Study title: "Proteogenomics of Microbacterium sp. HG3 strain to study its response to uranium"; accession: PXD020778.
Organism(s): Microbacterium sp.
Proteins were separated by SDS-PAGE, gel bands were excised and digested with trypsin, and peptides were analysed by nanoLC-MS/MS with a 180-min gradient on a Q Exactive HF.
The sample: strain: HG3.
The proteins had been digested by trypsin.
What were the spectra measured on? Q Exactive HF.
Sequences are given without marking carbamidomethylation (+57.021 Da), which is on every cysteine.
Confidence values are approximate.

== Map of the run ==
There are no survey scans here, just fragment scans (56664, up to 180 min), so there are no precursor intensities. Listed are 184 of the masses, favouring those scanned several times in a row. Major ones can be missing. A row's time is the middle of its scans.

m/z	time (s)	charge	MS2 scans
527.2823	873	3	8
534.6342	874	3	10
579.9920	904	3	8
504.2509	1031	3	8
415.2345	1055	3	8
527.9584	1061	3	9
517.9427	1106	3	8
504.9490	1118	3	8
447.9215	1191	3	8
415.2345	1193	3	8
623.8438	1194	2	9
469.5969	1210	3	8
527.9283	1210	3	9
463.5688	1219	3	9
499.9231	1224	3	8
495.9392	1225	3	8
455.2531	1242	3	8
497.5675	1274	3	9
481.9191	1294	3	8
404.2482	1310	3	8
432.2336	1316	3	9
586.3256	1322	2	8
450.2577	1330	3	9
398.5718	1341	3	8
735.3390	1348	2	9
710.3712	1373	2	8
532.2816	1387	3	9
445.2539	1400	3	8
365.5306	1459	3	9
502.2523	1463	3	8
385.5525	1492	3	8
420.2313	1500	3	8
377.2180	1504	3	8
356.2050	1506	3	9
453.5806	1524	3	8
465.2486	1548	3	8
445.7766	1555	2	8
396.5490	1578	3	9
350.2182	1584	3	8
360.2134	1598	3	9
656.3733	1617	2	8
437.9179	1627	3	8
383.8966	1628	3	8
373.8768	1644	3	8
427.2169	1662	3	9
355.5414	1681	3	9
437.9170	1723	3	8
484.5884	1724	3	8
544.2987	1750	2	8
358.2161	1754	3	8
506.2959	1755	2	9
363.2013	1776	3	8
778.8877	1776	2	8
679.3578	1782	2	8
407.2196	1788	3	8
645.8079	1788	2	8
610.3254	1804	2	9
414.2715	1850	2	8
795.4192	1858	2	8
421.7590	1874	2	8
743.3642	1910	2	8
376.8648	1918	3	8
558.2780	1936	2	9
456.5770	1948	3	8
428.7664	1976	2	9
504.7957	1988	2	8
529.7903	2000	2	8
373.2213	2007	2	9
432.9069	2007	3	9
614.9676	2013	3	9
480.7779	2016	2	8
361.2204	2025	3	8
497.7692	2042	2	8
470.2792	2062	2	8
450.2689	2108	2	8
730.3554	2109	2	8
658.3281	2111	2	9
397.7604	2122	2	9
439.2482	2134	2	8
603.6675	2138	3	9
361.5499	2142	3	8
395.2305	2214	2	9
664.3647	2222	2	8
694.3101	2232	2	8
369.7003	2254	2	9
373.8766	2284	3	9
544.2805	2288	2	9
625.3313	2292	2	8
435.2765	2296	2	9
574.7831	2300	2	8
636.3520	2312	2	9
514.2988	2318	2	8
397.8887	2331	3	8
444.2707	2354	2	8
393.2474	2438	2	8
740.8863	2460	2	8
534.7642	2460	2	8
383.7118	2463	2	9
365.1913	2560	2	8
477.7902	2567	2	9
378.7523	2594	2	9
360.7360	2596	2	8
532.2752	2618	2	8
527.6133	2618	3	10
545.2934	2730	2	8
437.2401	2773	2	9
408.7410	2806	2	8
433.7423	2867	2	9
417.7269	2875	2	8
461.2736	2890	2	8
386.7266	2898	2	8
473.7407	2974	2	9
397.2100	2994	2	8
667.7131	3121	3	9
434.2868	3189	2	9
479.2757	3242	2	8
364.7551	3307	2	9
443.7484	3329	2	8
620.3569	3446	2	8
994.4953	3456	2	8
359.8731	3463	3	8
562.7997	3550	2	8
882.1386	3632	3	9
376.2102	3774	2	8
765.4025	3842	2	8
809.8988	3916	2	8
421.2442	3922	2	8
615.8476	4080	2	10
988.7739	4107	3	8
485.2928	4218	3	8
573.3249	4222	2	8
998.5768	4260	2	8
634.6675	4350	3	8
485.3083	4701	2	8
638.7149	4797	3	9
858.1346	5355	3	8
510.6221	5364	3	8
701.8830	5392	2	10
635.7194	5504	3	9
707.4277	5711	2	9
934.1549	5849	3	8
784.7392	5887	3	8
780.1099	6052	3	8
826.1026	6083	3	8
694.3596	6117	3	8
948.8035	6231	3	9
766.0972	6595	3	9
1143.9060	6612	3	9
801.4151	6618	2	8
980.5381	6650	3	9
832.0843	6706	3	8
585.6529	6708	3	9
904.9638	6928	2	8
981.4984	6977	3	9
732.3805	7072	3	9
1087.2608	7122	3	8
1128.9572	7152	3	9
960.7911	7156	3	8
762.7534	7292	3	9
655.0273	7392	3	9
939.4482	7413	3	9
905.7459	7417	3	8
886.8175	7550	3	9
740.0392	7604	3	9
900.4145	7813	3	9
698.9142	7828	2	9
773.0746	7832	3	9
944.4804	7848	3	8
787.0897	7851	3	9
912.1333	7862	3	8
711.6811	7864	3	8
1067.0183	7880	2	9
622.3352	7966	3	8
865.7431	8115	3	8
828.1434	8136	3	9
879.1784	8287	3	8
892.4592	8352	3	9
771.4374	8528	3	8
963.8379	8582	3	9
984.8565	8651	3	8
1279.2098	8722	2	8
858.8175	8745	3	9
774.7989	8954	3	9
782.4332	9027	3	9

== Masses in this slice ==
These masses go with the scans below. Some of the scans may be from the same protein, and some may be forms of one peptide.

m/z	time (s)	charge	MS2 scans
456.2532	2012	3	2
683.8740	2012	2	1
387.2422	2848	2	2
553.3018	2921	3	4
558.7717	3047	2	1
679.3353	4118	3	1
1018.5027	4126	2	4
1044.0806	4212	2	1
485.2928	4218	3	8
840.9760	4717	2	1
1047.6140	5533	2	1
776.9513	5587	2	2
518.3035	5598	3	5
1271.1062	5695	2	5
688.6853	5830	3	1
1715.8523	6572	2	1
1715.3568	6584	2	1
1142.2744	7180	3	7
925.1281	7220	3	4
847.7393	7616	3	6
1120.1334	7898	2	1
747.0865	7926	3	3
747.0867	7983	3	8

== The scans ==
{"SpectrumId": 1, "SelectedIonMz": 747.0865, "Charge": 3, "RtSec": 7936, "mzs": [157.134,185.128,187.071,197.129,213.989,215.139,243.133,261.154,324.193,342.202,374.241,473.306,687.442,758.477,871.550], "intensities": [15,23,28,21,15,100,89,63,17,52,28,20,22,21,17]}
Candidate: ELVIIAEDVEGEALATLVLNK - high, 90%
Source protein: Chaperonin GroEL (groL, A0ACD4B3T3, Microbacterium maritypicum)
Peak assignments: 157.134 int(IA-CO), 185.128 int(IA), 187.071 int(EG), 215.139 a2, 243.133 b2, 261.154 y2, 324.193 b3-H2O, 342.202 b3, 374.241 y3, 473.306 y4, 687.442 y6, 758.477 y7, 871.550 y8

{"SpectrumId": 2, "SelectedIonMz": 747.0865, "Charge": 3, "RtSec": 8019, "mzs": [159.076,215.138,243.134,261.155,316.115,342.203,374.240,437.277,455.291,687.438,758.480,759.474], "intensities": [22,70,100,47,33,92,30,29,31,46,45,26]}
The same precursor as scan 1. Shared peaks include scan 1's b2, b3, y2, y3, y6 and y7.
Candidate: ELVIIAEDVEGEALATLVLNK - high, 90%
Source protein: Chaperonin GroEL (groL, A0ACD4B3T3, Microbacterium maritypicum)
Peak assignments: 215.138 a2, 243.134 b2, 261.155 y2, 316.115 int(AED), 342.203 b3, 374.240 y3, 437.277 b4-H2O, 455.291 b4, 687.438 y6, 758.480 y7

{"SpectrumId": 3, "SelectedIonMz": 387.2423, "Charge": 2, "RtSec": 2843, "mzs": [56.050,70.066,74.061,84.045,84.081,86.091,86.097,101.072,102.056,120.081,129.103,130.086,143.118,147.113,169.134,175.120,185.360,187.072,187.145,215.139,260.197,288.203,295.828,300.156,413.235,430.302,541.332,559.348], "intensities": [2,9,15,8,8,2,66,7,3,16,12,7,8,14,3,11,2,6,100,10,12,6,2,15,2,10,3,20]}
Candidate: TLEGLLK - high, 95%
Peak assignments: 74.061 a1, 84.045 immonium E-H2O, 84.081 immonium K-NH3, 86.097 immonium L/I, 102.056 immonium E, 129.103 y1-H2O, 130.086 y1-NH3, 147.113 y1, 187.072 int(EG), 187.145 a2, 215.139 b2, 260.197 y2, 300.156 int(LEG), 430.302 y4, 541.332 y5-H2O, 559.348 y5

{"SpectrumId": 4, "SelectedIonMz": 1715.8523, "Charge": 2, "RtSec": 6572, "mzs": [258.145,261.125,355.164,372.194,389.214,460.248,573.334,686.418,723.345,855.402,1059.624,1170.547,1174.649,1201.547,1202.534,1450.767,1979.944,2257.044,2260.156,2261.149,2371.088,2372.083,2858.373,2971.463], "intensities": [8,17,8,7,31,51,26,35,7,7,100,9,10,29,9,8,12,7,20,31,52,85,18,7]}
Candidate: GYINPYFVTDPERQ(+0.98)EAVFEDPYILIANQK - very low, 35%; else GYLNPYFVTDPERQ(+0.98)EAVFEDPYILIANQK - very low, 35%; else GYINPYFVTDPERQEAVFEDPYILIANQK at M+1 - very low, 10%
Source protein: Chaperonin GroEL (groL, A0ACD4B3T3, Microbacterium maritypicum)
Peak assignments, assuming the first: 258.145 y2-NH3, 261.125 int(PY), 372.194 y3-NH3, 389.214 y3, 460.248 y4, 573.334 y5, 686.418 y6, 855.402 b7, 1059.624 y9, 1170.547 b10, 1174.649 y10, 1450.767 y12, 2257.044 b19, 2261.149 y19, 2372.083 b20, 2858.373 b24, 2971.463 b25

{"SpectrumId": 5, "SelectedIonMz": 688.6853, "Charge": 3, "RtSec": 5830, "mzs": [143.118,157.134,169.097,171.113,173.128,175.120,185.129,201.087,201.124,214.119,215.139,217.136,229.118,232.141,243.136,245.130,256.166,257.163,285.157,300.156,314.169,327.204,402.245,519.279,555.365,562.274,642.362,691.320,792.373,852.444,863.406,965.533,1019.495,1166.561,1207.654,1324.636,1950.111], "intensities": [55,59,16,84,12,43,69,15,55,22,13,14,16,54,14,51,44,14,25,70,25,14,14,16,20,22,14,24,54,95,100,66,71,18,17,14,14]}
Candidate: ALAAADRAWGPWAATPPGER - moderate, 70%
Source protein: Aldehyde dehydrogenase (DC432_10405, A0A2T7WDI3, Microbacterium testaceum), if the peptide is right
Peak assignments: 157.134 a2, 175.120 y1, 185.129 b2, 214.119 int(AAA), 256.166 b3, 327.204 b4, 852.444 b17^2, 1324.636 y12

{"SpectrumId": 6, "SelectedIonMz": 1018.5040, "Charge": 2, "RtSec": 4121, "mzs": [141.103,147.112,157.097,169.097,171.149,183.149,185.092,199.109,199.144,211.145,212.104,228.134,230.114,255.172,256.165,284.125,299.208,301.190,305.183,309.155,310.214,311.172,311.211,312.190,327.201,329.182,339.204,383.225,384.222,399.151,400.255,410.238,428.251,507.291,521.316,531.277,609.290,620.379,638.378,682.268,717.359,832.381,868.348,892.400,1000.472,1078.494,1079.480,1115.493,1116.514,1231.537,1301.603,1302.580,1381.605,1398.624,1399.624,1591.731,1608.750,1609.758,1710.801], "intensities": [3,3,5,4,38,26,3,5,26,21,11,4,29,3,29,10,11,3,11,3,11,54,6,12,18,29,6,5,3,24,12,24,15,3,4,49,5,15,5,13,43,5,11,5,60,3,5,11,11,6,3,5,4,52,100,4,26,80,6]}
Candidate: VVGATPLPADDPADWPEGTK - very high, 99%
Peak assignments: 141.103 int(PA-CO), 147.112 y1, 157.097 int(VG), 169.097 int(PA), 171.149 a2, 183.149 int(PL-CO), 199.109 int(TP), 199.144 b2, 211.145 int(PL), 212.104 int(GAT-H2O), 228.134 int(VGA), 230.114 int(GAT), 256.165 b3, 284.125 int(PAD), 299.208 a4, 305.183 y3, 312.190 int(TPL), 327.201 b4, 329.182 int(VGAT), 383.225 int(ATPL), 399.151 int(PADD), 400.255 a5, 410.238 b5-H2O, 428.251 b5, 507.291 b6-H2O, 531.277 y5, 609.290 int(PLPADD), 620.379 b7-H2O, 638.378 b7, 717.359 y6, 832.381 y7, 1000.472 y9, 1115.493 y10, 1381.605 y13-NH3, 1398.624 y13, 1591.731 y15-NH3, 1608.750 y15

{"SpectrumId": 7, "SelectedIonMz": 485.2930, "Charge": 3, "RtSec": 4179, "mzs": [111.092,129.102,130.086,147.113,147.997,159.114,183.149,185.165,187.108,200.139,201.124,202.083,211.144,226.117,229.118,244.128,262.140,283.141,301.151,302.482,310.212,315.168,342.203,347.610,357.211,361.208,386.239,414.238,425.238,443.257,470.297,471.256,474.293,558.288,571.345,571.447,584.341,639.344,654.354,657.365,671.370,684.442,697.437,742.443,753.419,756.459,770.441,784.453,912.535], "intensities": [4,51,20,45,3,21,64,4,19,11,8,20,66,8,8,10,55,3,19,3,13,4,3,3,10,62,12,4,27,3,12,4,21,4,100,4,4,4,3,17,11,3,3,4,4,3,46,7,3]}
Candidate: VSNIKDLLPIVDK - very high, 99%
Source protein: Chaperonin GroEL (groL, A0ACD4B3T3, Microbacterium maritypicum)
Peak assignments: 129.102 y1-H2O, 130.086 y1-NH3, 147.113 y1, 159.114 a2, 183.149 int(LP-CO), 187.108 b2, 201.124 int(DL-CO), 202.083 int(SN), 211.144 int(LP), 229.118 int(DL), 244.128 y2-H2O, 262.140 y2, 283.141 b3-H2O, 301.151 b3, 310.212 int(PIV), 315.168 int(SNI), 342.203 int(DLL), 357.211 int(IKD), 361.208 y3, 386.239 a4, 414.238 b4, 425.238 int(PIVD), 470.297 int(IKDL), 471.256 int(NIKD), 474.293 y4, 571.345 y5, 639.344 b6-H2O, 742.443 a7, 753.419 b7-NH3, 770.441 b7, 912.535 y8

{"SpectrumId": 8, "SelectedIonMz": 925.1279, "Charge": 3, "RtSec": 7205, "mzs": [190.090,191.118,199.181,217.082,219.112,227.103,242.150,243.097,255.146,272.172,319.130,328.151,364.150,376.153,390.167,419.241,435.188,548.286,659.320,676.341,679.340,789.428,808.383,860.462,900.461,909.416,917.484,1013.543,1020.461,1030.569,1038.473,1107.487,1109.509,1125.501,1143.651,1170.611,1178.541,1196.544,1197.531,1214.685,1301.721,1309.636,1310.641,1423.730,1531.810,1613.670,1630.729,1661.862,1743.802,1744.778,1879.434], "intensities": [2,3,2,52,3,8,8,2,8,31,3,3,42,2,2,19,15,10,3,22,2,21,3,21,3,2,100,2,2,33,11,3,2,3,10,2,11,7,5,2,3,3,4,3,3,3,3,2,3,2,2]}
Candidate: SEFAPETLTHETESALLGALQEFPR - very high, 99%
Peak assignments: 191.118 int(FA-CO), 217.082 b2, 219.112 int(FA), 227.103 int(PE), 242.150 int(LQ), 255.146 y2-NH3, 272.172 y2, 328.151 int(PET), 364.150 b3, 419.241 y3, 435.188 b4, 548.286 y4, 659.320 y5-NH3, 676.341 y5, 679.340 int(PETLTH), 789.428 y6, 860.462 y7, 900.461 y8-NH3, 917.484 y8, 1013.543 y9-NH3, 1030.569 y9, 1143.651 y10, 1214.685 y11, 1301.721 y12, 1531.810 y14, 1630.729 b15, 1743.802 b16

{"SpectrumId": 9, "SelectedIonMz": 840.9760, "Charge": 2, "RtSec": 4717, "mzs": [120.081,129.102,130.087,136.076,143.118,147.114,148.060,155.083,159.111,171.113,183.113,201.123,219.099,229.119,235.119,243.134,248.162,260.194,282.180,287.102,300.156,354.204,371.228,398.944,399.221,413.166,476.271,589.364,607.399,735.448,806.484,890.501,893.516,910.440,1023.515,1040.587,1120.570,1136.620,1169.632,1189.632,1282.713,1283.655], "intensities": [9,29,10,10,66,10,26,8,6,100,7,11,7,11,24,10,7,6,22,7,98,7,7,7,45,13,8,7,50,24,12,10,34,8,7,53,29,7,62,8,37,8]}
Candidate: GLEVIEFSAGAPHLLK - high, 90%
Peak assignments: 120.081 immonium F, 129.102 y1-H2O, 130.087 y1-NH3, 143.118 a2, 147.114 y1, 171.113 b2, 201.123 int(EV-CO), 229.119 int(EV), 235.119 int(PH), 243.134 int(LE), 260.194 y2, 300.156 b3, 371.228 a4, 399.221 b4, 607.399 y5, 735.448 y7, 806.484 y8, 893.516 y9, 1040.587 y10, 1169.632 y11, 1282.713 y12

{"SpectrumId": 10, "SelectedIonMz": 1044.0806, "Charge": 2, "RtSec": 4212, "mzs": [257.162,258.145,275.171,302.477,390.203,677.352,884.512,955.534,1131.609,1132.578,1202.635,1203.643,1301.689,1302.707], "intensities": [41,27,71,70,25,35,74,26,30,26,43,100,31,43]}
Candidate: KLTAEELVALNVQSTVDQK at M+1 - high, 85%
Source protein: Glycine/betaine ABC transporter permease (MLI01_00620, A0A4Y4B4G6, Microbacterium maritypicum)
Peak assignments: 257.162 y2-H2O, 258.145 y2-NH3, 275.171 y2, 390.203 y3, 677.352 y6, 884.512 b8, 955.534 b9, 1131.609 y10, 1202.635 y11, 1203.643 y11 isotope, 1301.689 y12

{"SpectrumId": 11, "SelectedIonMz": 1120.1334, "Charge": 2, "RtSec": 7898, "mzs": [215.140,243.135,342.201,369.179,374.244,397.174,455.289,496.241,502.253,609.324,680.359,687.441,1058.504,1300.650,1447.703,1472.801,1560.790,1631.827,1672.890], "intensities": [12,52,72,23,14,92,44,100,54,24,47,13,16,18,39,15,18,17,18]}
The same neutral mass as scan 1, in a different charge state. Shared peaks include scan 1's b2, b3, y3 and y6.
Candidate: ELVIIAEDVEGEALATLVLNK - high, 90%
Source protein: Chaperonin GroEL (groL, A0ACD4B3T3, Microbacterium maritypicum)
Peak assignments: 215.140 a2, 243.135 b2, 342.201 b3, 374.244 y3, 455.289 b4, 687.441 y6

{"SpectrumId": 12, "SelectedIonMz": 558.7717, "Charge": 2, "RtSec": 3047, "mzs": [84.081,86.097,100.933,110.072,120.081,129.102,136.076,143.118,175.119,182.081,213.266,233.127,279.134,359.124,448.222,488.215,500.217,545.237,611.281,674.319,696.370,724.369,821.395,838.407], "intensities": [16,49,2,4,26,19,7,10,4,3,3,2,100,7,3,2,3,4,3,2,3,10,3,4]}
Candidate: FDKGYINPY - low, 50%; else FDKGYLNPY - low, 50%
These differ only by I and L, which have the same mass.
Source protein: Chaperonin GroEL (groL, A0ACD4B3T3, Microbacterium maritypicum)
Peak assignments, assuming the first: 84.081 immonium K-NH3, 86.097 immonium L/I, 120.081 immonium F, 136.076 immonium Y, 182.081 y1, 279.134 y2, 448.222 b4, 611.281 b5, 696.370 a6, 724.369 b6, 821.395 b7-NH3, 838.407 b7

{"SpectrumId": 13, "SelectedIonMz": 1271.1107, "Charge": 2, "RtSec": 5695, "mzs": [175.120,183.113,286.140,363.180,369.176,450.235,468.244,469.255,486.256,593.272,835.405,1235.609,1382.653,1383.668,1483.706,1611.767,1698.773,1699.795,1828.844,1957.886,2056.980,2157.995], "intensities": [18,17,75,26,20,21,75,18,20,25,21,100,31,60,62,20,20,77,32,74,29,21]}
Candidate: EGVVTVEESQTFGTELELTEGMR - very high, 98%
Source protein: Chaperonin GroEL (groL, A0ACD4B3T3, Microbacterium maritypicum)
Peak assignments: 175.120 y1, 286.140 b3, 363.180 y3, 468.244 b5-H2O, 486.256 b5, 593.272 y5, 835.405 y7, 1235.609 y11, 1382.653 y12, 1483.706 y13, 1611.767 y14

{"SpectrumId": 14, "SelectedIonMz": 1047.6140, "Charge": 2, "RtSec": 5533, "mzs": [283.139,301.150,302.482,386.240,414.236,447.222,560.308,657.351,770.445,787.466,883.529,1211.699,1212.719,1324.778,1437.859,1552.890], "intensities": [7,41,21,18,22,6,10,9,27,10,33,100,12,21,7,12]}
Compared with scan 7, this peptide measures about 640.36 Da heavier. Recurring here: scan 7's b3, b4 and b7. Shifted by that mass: scan 7's y1 to 787.466 (y7 here), y5 to 1211.699 (y11 here), y8 to 1552.890 (y14 here).
Candidate: VSNIKDLLPIVDKVIQDGK - very high, 99%
Source protein: Chaperonin GroEL (groL, A0ACD4B3T3, Microbacterium maritypicum)
Peak assignments: 283.139 b3-H2O, 301.150 b3, 386.240 a4, 414.236 b4, 447.222 y4, 560.308 y5, 657.351 b6, 770.445 b7, 787.466 y7, 883.529 b8, 1211.699 y11, 1324.778 y12, 1437.859 y13, 1552.890 y14

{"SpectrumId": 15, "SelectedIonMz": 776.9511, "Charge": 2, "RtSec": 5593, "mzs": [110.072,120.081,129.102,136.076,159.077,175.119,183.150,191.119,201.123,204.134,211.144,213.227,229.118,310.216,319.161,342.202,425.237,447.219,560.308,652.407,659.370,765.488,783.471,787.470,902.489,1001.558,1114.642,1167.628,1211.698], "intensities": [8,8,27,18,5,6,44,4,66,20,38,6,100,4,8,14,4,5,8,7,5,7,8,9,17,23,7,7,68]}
Compared with scan 14, the neutral mass is about 541.33 Da lighter. Recurring here: that scan's y4, y5, y7 and y11. Shifted by that mass: scan 14's b7 to 229.118 (b2 here), b8 to 342.202 (b3 here).
Candidate: DLLPIVDKVIQDGK - very high, 99%
Source protein: Chaperonin GroEL (groL, A0ACD4B3T3, Microbacterium maritypicum)
Peak assignments: 129.102 y1-H2O, 183.150 int(LP-CO), 201.123 a2, 204.134 y2, 211.144 int(LP), 229.118 b2, 319.161 y3, 342.202 b3, 425.237 int(PIVD), 447.219 y4, 560.308 y5, 659.370 y6, 787.470 y7, 902.489 y8, 1001.558 y9, 1114.642 y10, 1211.698 y11

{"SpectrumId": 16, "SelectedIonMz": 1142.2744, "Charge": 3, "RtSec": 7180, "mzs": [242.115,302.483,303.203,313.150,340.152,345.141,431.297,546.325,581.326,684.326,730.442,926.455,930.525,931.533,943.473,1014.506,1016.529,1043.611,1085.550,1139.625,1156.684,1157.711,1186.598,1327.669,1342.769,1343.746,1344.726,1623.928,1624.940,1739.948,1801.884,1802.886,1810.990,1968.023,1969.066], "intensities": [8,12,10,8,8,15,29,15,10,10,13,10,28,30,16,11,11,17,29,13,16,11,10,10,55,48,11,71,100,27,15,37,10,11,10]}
Candidate: EIDSKEQIAATASISAADPAIGELIAEAIDKVGK - low, 45%; else EVESKEQIAATASISAADPAIGELIAEAIDKVGK - low, 45%
The evidence is split between these peptides.
Source protein: Chaperonin GroEL (groL, A0ACD4B3T3, Microbacterium maritypicum), if the peptide is right
Peak assignments, assuming the first: 303.203 y3, 340.152 b3-H2O, 345.141 int(SAAD), 431.297 y4, 546.325 y5, 581.326 int(PAIGEL), 684.326 b6-H2O, 730.442 y7, 926.455 b8-NH3, 930.525 y9, 931.533 y9 isotope, 943.473 b8, 1014.506 b9, 1043.611 y10, 1085.550 b10, 1156.684 y11, 1186.598 b11, 1342.769 y13, 1623.928 y16, 1624.940 y16 isotope, 1801.884 b18

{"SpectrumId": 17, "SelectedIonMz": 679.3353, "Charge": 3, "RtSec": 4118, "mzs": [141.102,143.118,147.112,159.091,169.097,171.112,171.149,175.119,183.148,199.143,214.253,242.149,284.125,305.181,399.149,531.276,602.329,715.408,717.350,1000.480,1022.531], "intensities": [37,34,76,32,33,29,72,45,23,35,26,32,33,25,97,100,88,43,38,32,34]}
The same neutral mass as scan 6, at another charge and at about the same time. Recurring here: scan 6's b2, y1, y3, y5, y6 and y9.
Candidate: VVGATPLPADDPADWPEGTK - high, 90%
Peak assignments: 141.102 int(PA-CO), 147.112 y1, 159.091 immonium W, 169.097 int(PA), 171.149 a2, 199.143 b2, 284.125 int(PAD), 305.181 y3, 399.149 int(PADD), 531.276 y5, 717.350 y6, 1000.480 y9

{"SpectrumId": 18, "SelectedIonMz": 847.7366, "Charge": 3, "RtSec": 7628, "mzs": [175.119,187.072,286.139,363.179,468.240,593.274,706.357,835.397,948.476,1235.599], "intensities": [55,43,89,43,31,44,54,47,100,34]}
The same neutral mass as scan 13, at another charge, but 32 min later. The peaks in common include scan 13's b3, y1, y3, y5, y7 and y11.
Candidate: EGVVTVEESQTFGTELELTEGMR - high, 90%
Source protein: Chaperonin GroEL (groL, A0ACD4B3T3, Microbacterium maritypicum)
Peak assignments: 175.119 y1, 187.072 b2, 286.139 b3, 363.179 y3, 468.240 b5-H2O, 593.274 y5, 706.357 y6, 835.397 y7, 948.476 y8, 1235.599 y11

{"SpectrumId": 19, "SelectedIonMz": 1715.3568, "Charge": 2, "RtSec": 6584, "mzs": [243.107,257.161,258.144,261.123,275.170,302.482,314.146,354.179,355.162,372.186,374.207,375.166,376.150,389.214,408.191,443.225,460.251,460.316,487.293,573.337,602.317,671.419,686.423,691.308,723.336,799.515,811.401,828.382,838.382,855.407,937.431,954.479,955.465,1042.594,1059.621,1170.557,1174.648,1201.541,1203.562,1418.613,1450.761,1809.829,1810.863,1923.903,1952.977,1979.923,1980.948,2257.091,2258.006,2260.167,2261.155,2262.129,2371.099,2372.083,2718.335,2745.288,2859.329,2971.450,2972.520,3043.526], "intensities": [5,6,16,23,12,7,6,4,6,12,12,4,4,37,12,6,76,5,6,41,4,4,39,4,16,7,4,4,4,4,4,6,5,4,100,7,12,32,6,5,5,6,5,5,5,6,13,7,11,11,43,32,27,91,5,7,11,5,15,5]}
Candidate: GYINPYFVTDPERQEAVFEDPYILIANQK - low, 45%; else GYLNPYFVTDPERQEAVFEDPYILIANQK - low, 45%
These differ only by I and L, which have the same mass.
Source protein: Chaperonin GroEL (groL, A0ACD4B3T3, Microbacterium maritypicum)
Peak assignments, assuming the first: 243.107 int(NQ), 257.161 y2-H2O, 258.144 y2-NH3, 261.123 int(PY), 275.170 y2, 314.146 int(ANQ), 372.186 y3-NH3, 374.207 int(PYI), 375.166 int(NPY), 376.150 int(DPY), 389.214 y3, 408.191 int(PYF), 443.225 y4-NH3, 460.251 y4, 487.293 int(PYIL), 573.337 y5, 671.419 int(PYILIA), 686.423 y6, 691.308 b6-NH3, 723.336 int(PYFVTD), 799.515 y7, 838.382 b7-NH3, 855.407 b7, 937.431 b8-NH3, 954.479 b8, 1042.594 y9-NH3, 1059.621 y9, 1170.557 b10, 1174.648 y10, 1450.761 y12, 1809.829 b15, 1979.923 b17, 2260.167 y19, 2371.099 b20

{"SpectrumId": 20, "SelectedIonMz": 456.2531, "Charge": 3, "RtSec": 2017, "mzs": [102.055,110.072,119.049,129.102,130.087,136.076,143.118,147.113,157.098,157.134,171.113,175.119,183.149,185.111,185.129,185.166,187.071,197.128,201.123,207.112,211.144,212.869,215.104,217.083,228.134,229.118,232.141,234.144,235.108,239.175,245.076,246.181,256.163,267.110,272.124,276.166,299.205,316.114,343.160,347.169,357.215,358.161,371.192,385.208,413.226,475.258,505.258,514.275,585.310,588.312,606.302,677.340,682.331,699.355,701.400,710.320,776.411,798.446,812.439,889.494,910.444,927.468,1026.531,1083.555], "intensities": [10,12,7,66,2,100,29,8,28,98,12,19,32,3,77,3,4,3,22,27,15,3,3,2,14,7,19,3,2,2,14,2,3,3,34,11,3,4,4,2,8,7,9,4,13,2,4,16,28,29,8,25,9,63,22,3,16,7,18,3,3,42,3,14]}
Candidate: LAVGVDINATHTR - very high, 99%
Source protein: Hotdog fold thioesterase (PWF71_08320, A0AAJ6AQS2, Microbacterium maritypicum)
Peak assignments: 110.072 immonium H, 129.102 int(VG-CO), 143.118 int(AV-CO), 157.098 int(VG), 157.134 a2, 171.113 int(AV), 175.119 y1, 185.129 b2, 201.123 int(DI-CO), 215.104 int(VD), 228.134 int(IN), 229.118 int(DI), 272.124 int(GVD), 276.166 y2, 343.160 int(DIN), 371.192 int(VGVD), 385.208 int(GVDI), 413.226 y3, 505.258 y9-NH3^2, 514.275 y4, 585.310 y5, 588.312 b12-NH3^2, 682.331 y6-NH3, 699.355 y6, 812.439 y7, 910.444 y8-NH3, 927.468 y8, 1026.531 y9, 1083.555 y10

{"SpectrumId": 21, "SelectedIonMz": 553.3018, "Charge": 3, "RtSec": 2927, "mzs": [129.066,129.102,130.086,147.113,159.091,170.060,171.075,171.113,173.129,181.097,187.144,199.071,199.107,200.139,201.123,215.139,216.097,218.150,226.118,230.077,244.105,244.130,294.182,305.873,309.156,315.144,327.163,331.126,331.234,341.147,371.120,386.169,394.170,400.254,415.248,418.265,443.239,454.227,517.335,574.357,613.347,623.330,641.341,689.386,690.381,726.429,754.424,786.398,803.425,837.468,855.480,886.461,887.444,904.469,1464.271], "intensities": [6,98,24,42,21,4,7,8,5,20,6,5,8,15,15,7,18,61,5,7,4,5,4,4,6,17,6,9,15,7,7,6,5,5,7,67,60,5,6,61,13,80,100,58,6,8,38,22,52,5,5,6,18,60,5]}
Candidate: KWGAPTITNDGVSIAK - very high, 99%
Source protein: Chaperonin GroEL (groL, A0ACD4B3T3, Microbacterium maritypicum)
Peak assignments: 129.066 int(GA), 129.102 y1-H2O, 130.086 y1-NH3, 147.113 y1, 159.091 immonium W, 171.113 int(PT-CO), 181.097 int(PT-H2O), 187.144 int(TI-CO), 199.107 int(PT), 200.139 y2-H2O, 201.123 y2-NH3, 215.139 int(TI), 216.097 int(TN), 218.150 y2, 226.118 int(GAP), 230.077 int(ND), 244.130 int(GVS), 315.144 int(WGA), 331.126 int(TND), 331.234 y3, 386.169 int(NDGV), 400.254 y4-H2O, 415.248 a4, 418.265 y4, 443.239 b4, 517.335 y5, 574.357 y6, 613.347 a6, 623.330 b6-H2O, 641.341 b6, 689.386 y7, 726.429 a7, 754.424 b7, 786.398 y8-NH3, 803.425 y8, 837.468 b8-H2O, 855.480 b8, 886.461 y9-H2O, 887.444 y9-NH3, 904.469 y9

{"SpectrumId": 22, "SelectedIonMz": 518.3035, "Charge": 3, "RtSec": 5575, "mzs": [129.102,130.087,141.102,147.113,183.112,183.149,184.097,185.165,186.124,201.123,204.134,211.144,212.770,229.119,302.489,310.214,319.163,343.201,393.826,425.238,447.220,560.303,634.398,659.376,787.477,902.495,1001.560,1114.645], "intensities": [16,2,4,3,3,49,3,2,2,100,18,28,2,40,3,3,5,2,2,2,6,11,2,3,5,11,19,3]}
Same neutral mass as scan 15, at another charge and at about the same time. Shared peaks include scan 15's y3, y4, y5, y6, y7, y8, y9 and y10.
Candidate: DLLPIVDKVIQDGK - very high, 99%
Source protein: Chaperonin GroEL (groL, A0ACD4B3T3, Microbacterium maritypicum)
Peak assignments: 129.102 y1-H2O, 130.087 y1-NH3, 147.113 y1, 183.149 int(LP-CO), 186.124 y2-H2O, 201.123 a2, 204.134 y2, 211.144 int(LP), 229.119 b2, 310.214 int(PIV), 319.163 y3, 425.238 int(PIVD), 447.220 y4, 560.303 y5, 659.376 y6, 787.477 y7, 902.495 y8, 1001.560 y9, 1114.645 y10

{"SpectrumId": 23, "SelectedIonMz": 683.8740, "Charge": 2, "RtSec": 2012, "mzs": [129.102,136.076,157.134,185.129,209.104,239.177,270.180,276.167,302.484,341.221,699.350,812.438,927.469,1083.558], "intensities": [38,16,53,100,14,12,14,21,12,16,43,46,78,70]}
Same neutral mass as scan 20, at another charge and at about the same time. Shared peaks include scan 20's b2, y2, y6, y7, y8 and y10.
Candidate: LAVGVDINATHTR - very high, 99%
Source protein: Hotdog fold thioesterase (PWF71_08320, A0AAJ6AQS2, Microbacterium maritypicum)
Peak assignments: 157.134 a2, 185.129 b2, 276.167 y2, 341.221 b4, 699.350 y6, 812.438 y7, 927.469 y8, 1083.558 y10

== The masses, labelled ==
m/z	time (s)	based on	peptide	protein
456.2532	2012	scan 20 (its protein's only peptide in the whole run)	LAVGVDINATHTR	Hotdog fold thioesterase (A0AAJ6AQS2) (rests on one peptide)
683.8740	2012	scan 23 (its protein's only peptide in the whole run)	LAVGVDINATHTR	Hotdog fold thioesterase (A0AAJ6AQS2) (rests on one peptide)
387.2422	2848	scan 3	TLEGLLK	-
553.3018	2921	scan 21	KWGAPTITNDGVSIAK	groL
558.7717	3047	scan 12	FDKGYINPY (I or L uncertain)	groL
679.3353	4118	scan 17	VVGATPLPADDPADWPEGTK	-
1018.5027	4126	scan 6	VVGATPLPADDPADWPEGTK	-
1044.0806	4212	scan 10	KLTAEELVALNVQSTVDQK at M+1	Glycine/betaine ABC transporter permease (A0A4Y4B4G6)
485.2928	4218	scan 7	VSNIKDLLPIVDK	groL
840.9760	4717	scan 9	GLEVIEFSAGAPHLLK	-
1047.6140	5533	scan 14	VSNIKDLLPIVDKVIQDGK	groL
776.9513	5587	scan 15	DLLPIVDKVIQDGK	groL
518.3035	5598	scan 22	DLLPIVDKVIQDGK	groL
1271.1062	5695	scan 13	EGVVTVEESQTFGTELELTEGMR	groL
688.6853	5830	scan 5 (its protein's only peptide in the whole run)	ALAAADRAWGPWAATPPGER (uncertain)	Aldehyde dehydrogenase (A0A2T7WDI3), if the peptide is right (rests on one peptide)
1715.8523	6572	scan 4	GYINPYFVTDPERQ(+0.98)EAVFEDPYILIANQK (I or L uncertain)	groL
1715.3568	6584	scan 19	GYINPYFVTDPERQEAVFEDPYILIANQK (I or L uncertain)	groL
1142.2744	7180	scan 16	EIDSKEQIAATASISAADPAIGELIAEAIDKVGK (only a guess)	groL, if the peptide is right
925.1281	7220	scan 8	SEFAPETLTHETESALLGALQEFPR	-
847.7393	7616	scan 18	EGVVTVEESQTFGTELELTEGMR	groL
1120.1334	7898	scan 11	ELVIIAEDVEGEALATLVLNK	groL
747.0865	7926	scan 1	ELVIIAEDVEGEALATLVLNK	groL
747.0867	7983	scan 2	ELVIIAEDVEGEALATLVLNK	groL

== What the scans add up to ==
- Scans 1, 2, 4, 7, 11, 12, 13, 14, 15, 18, 19, 21 and 22: 8 peptides of Chaperonin GroEL (groL, A0ACD4B3T3, Microbacterium maritypicum). These scans cover residues 42-57 and 170-264 of its 539 residues. Scan 16 may belong here too.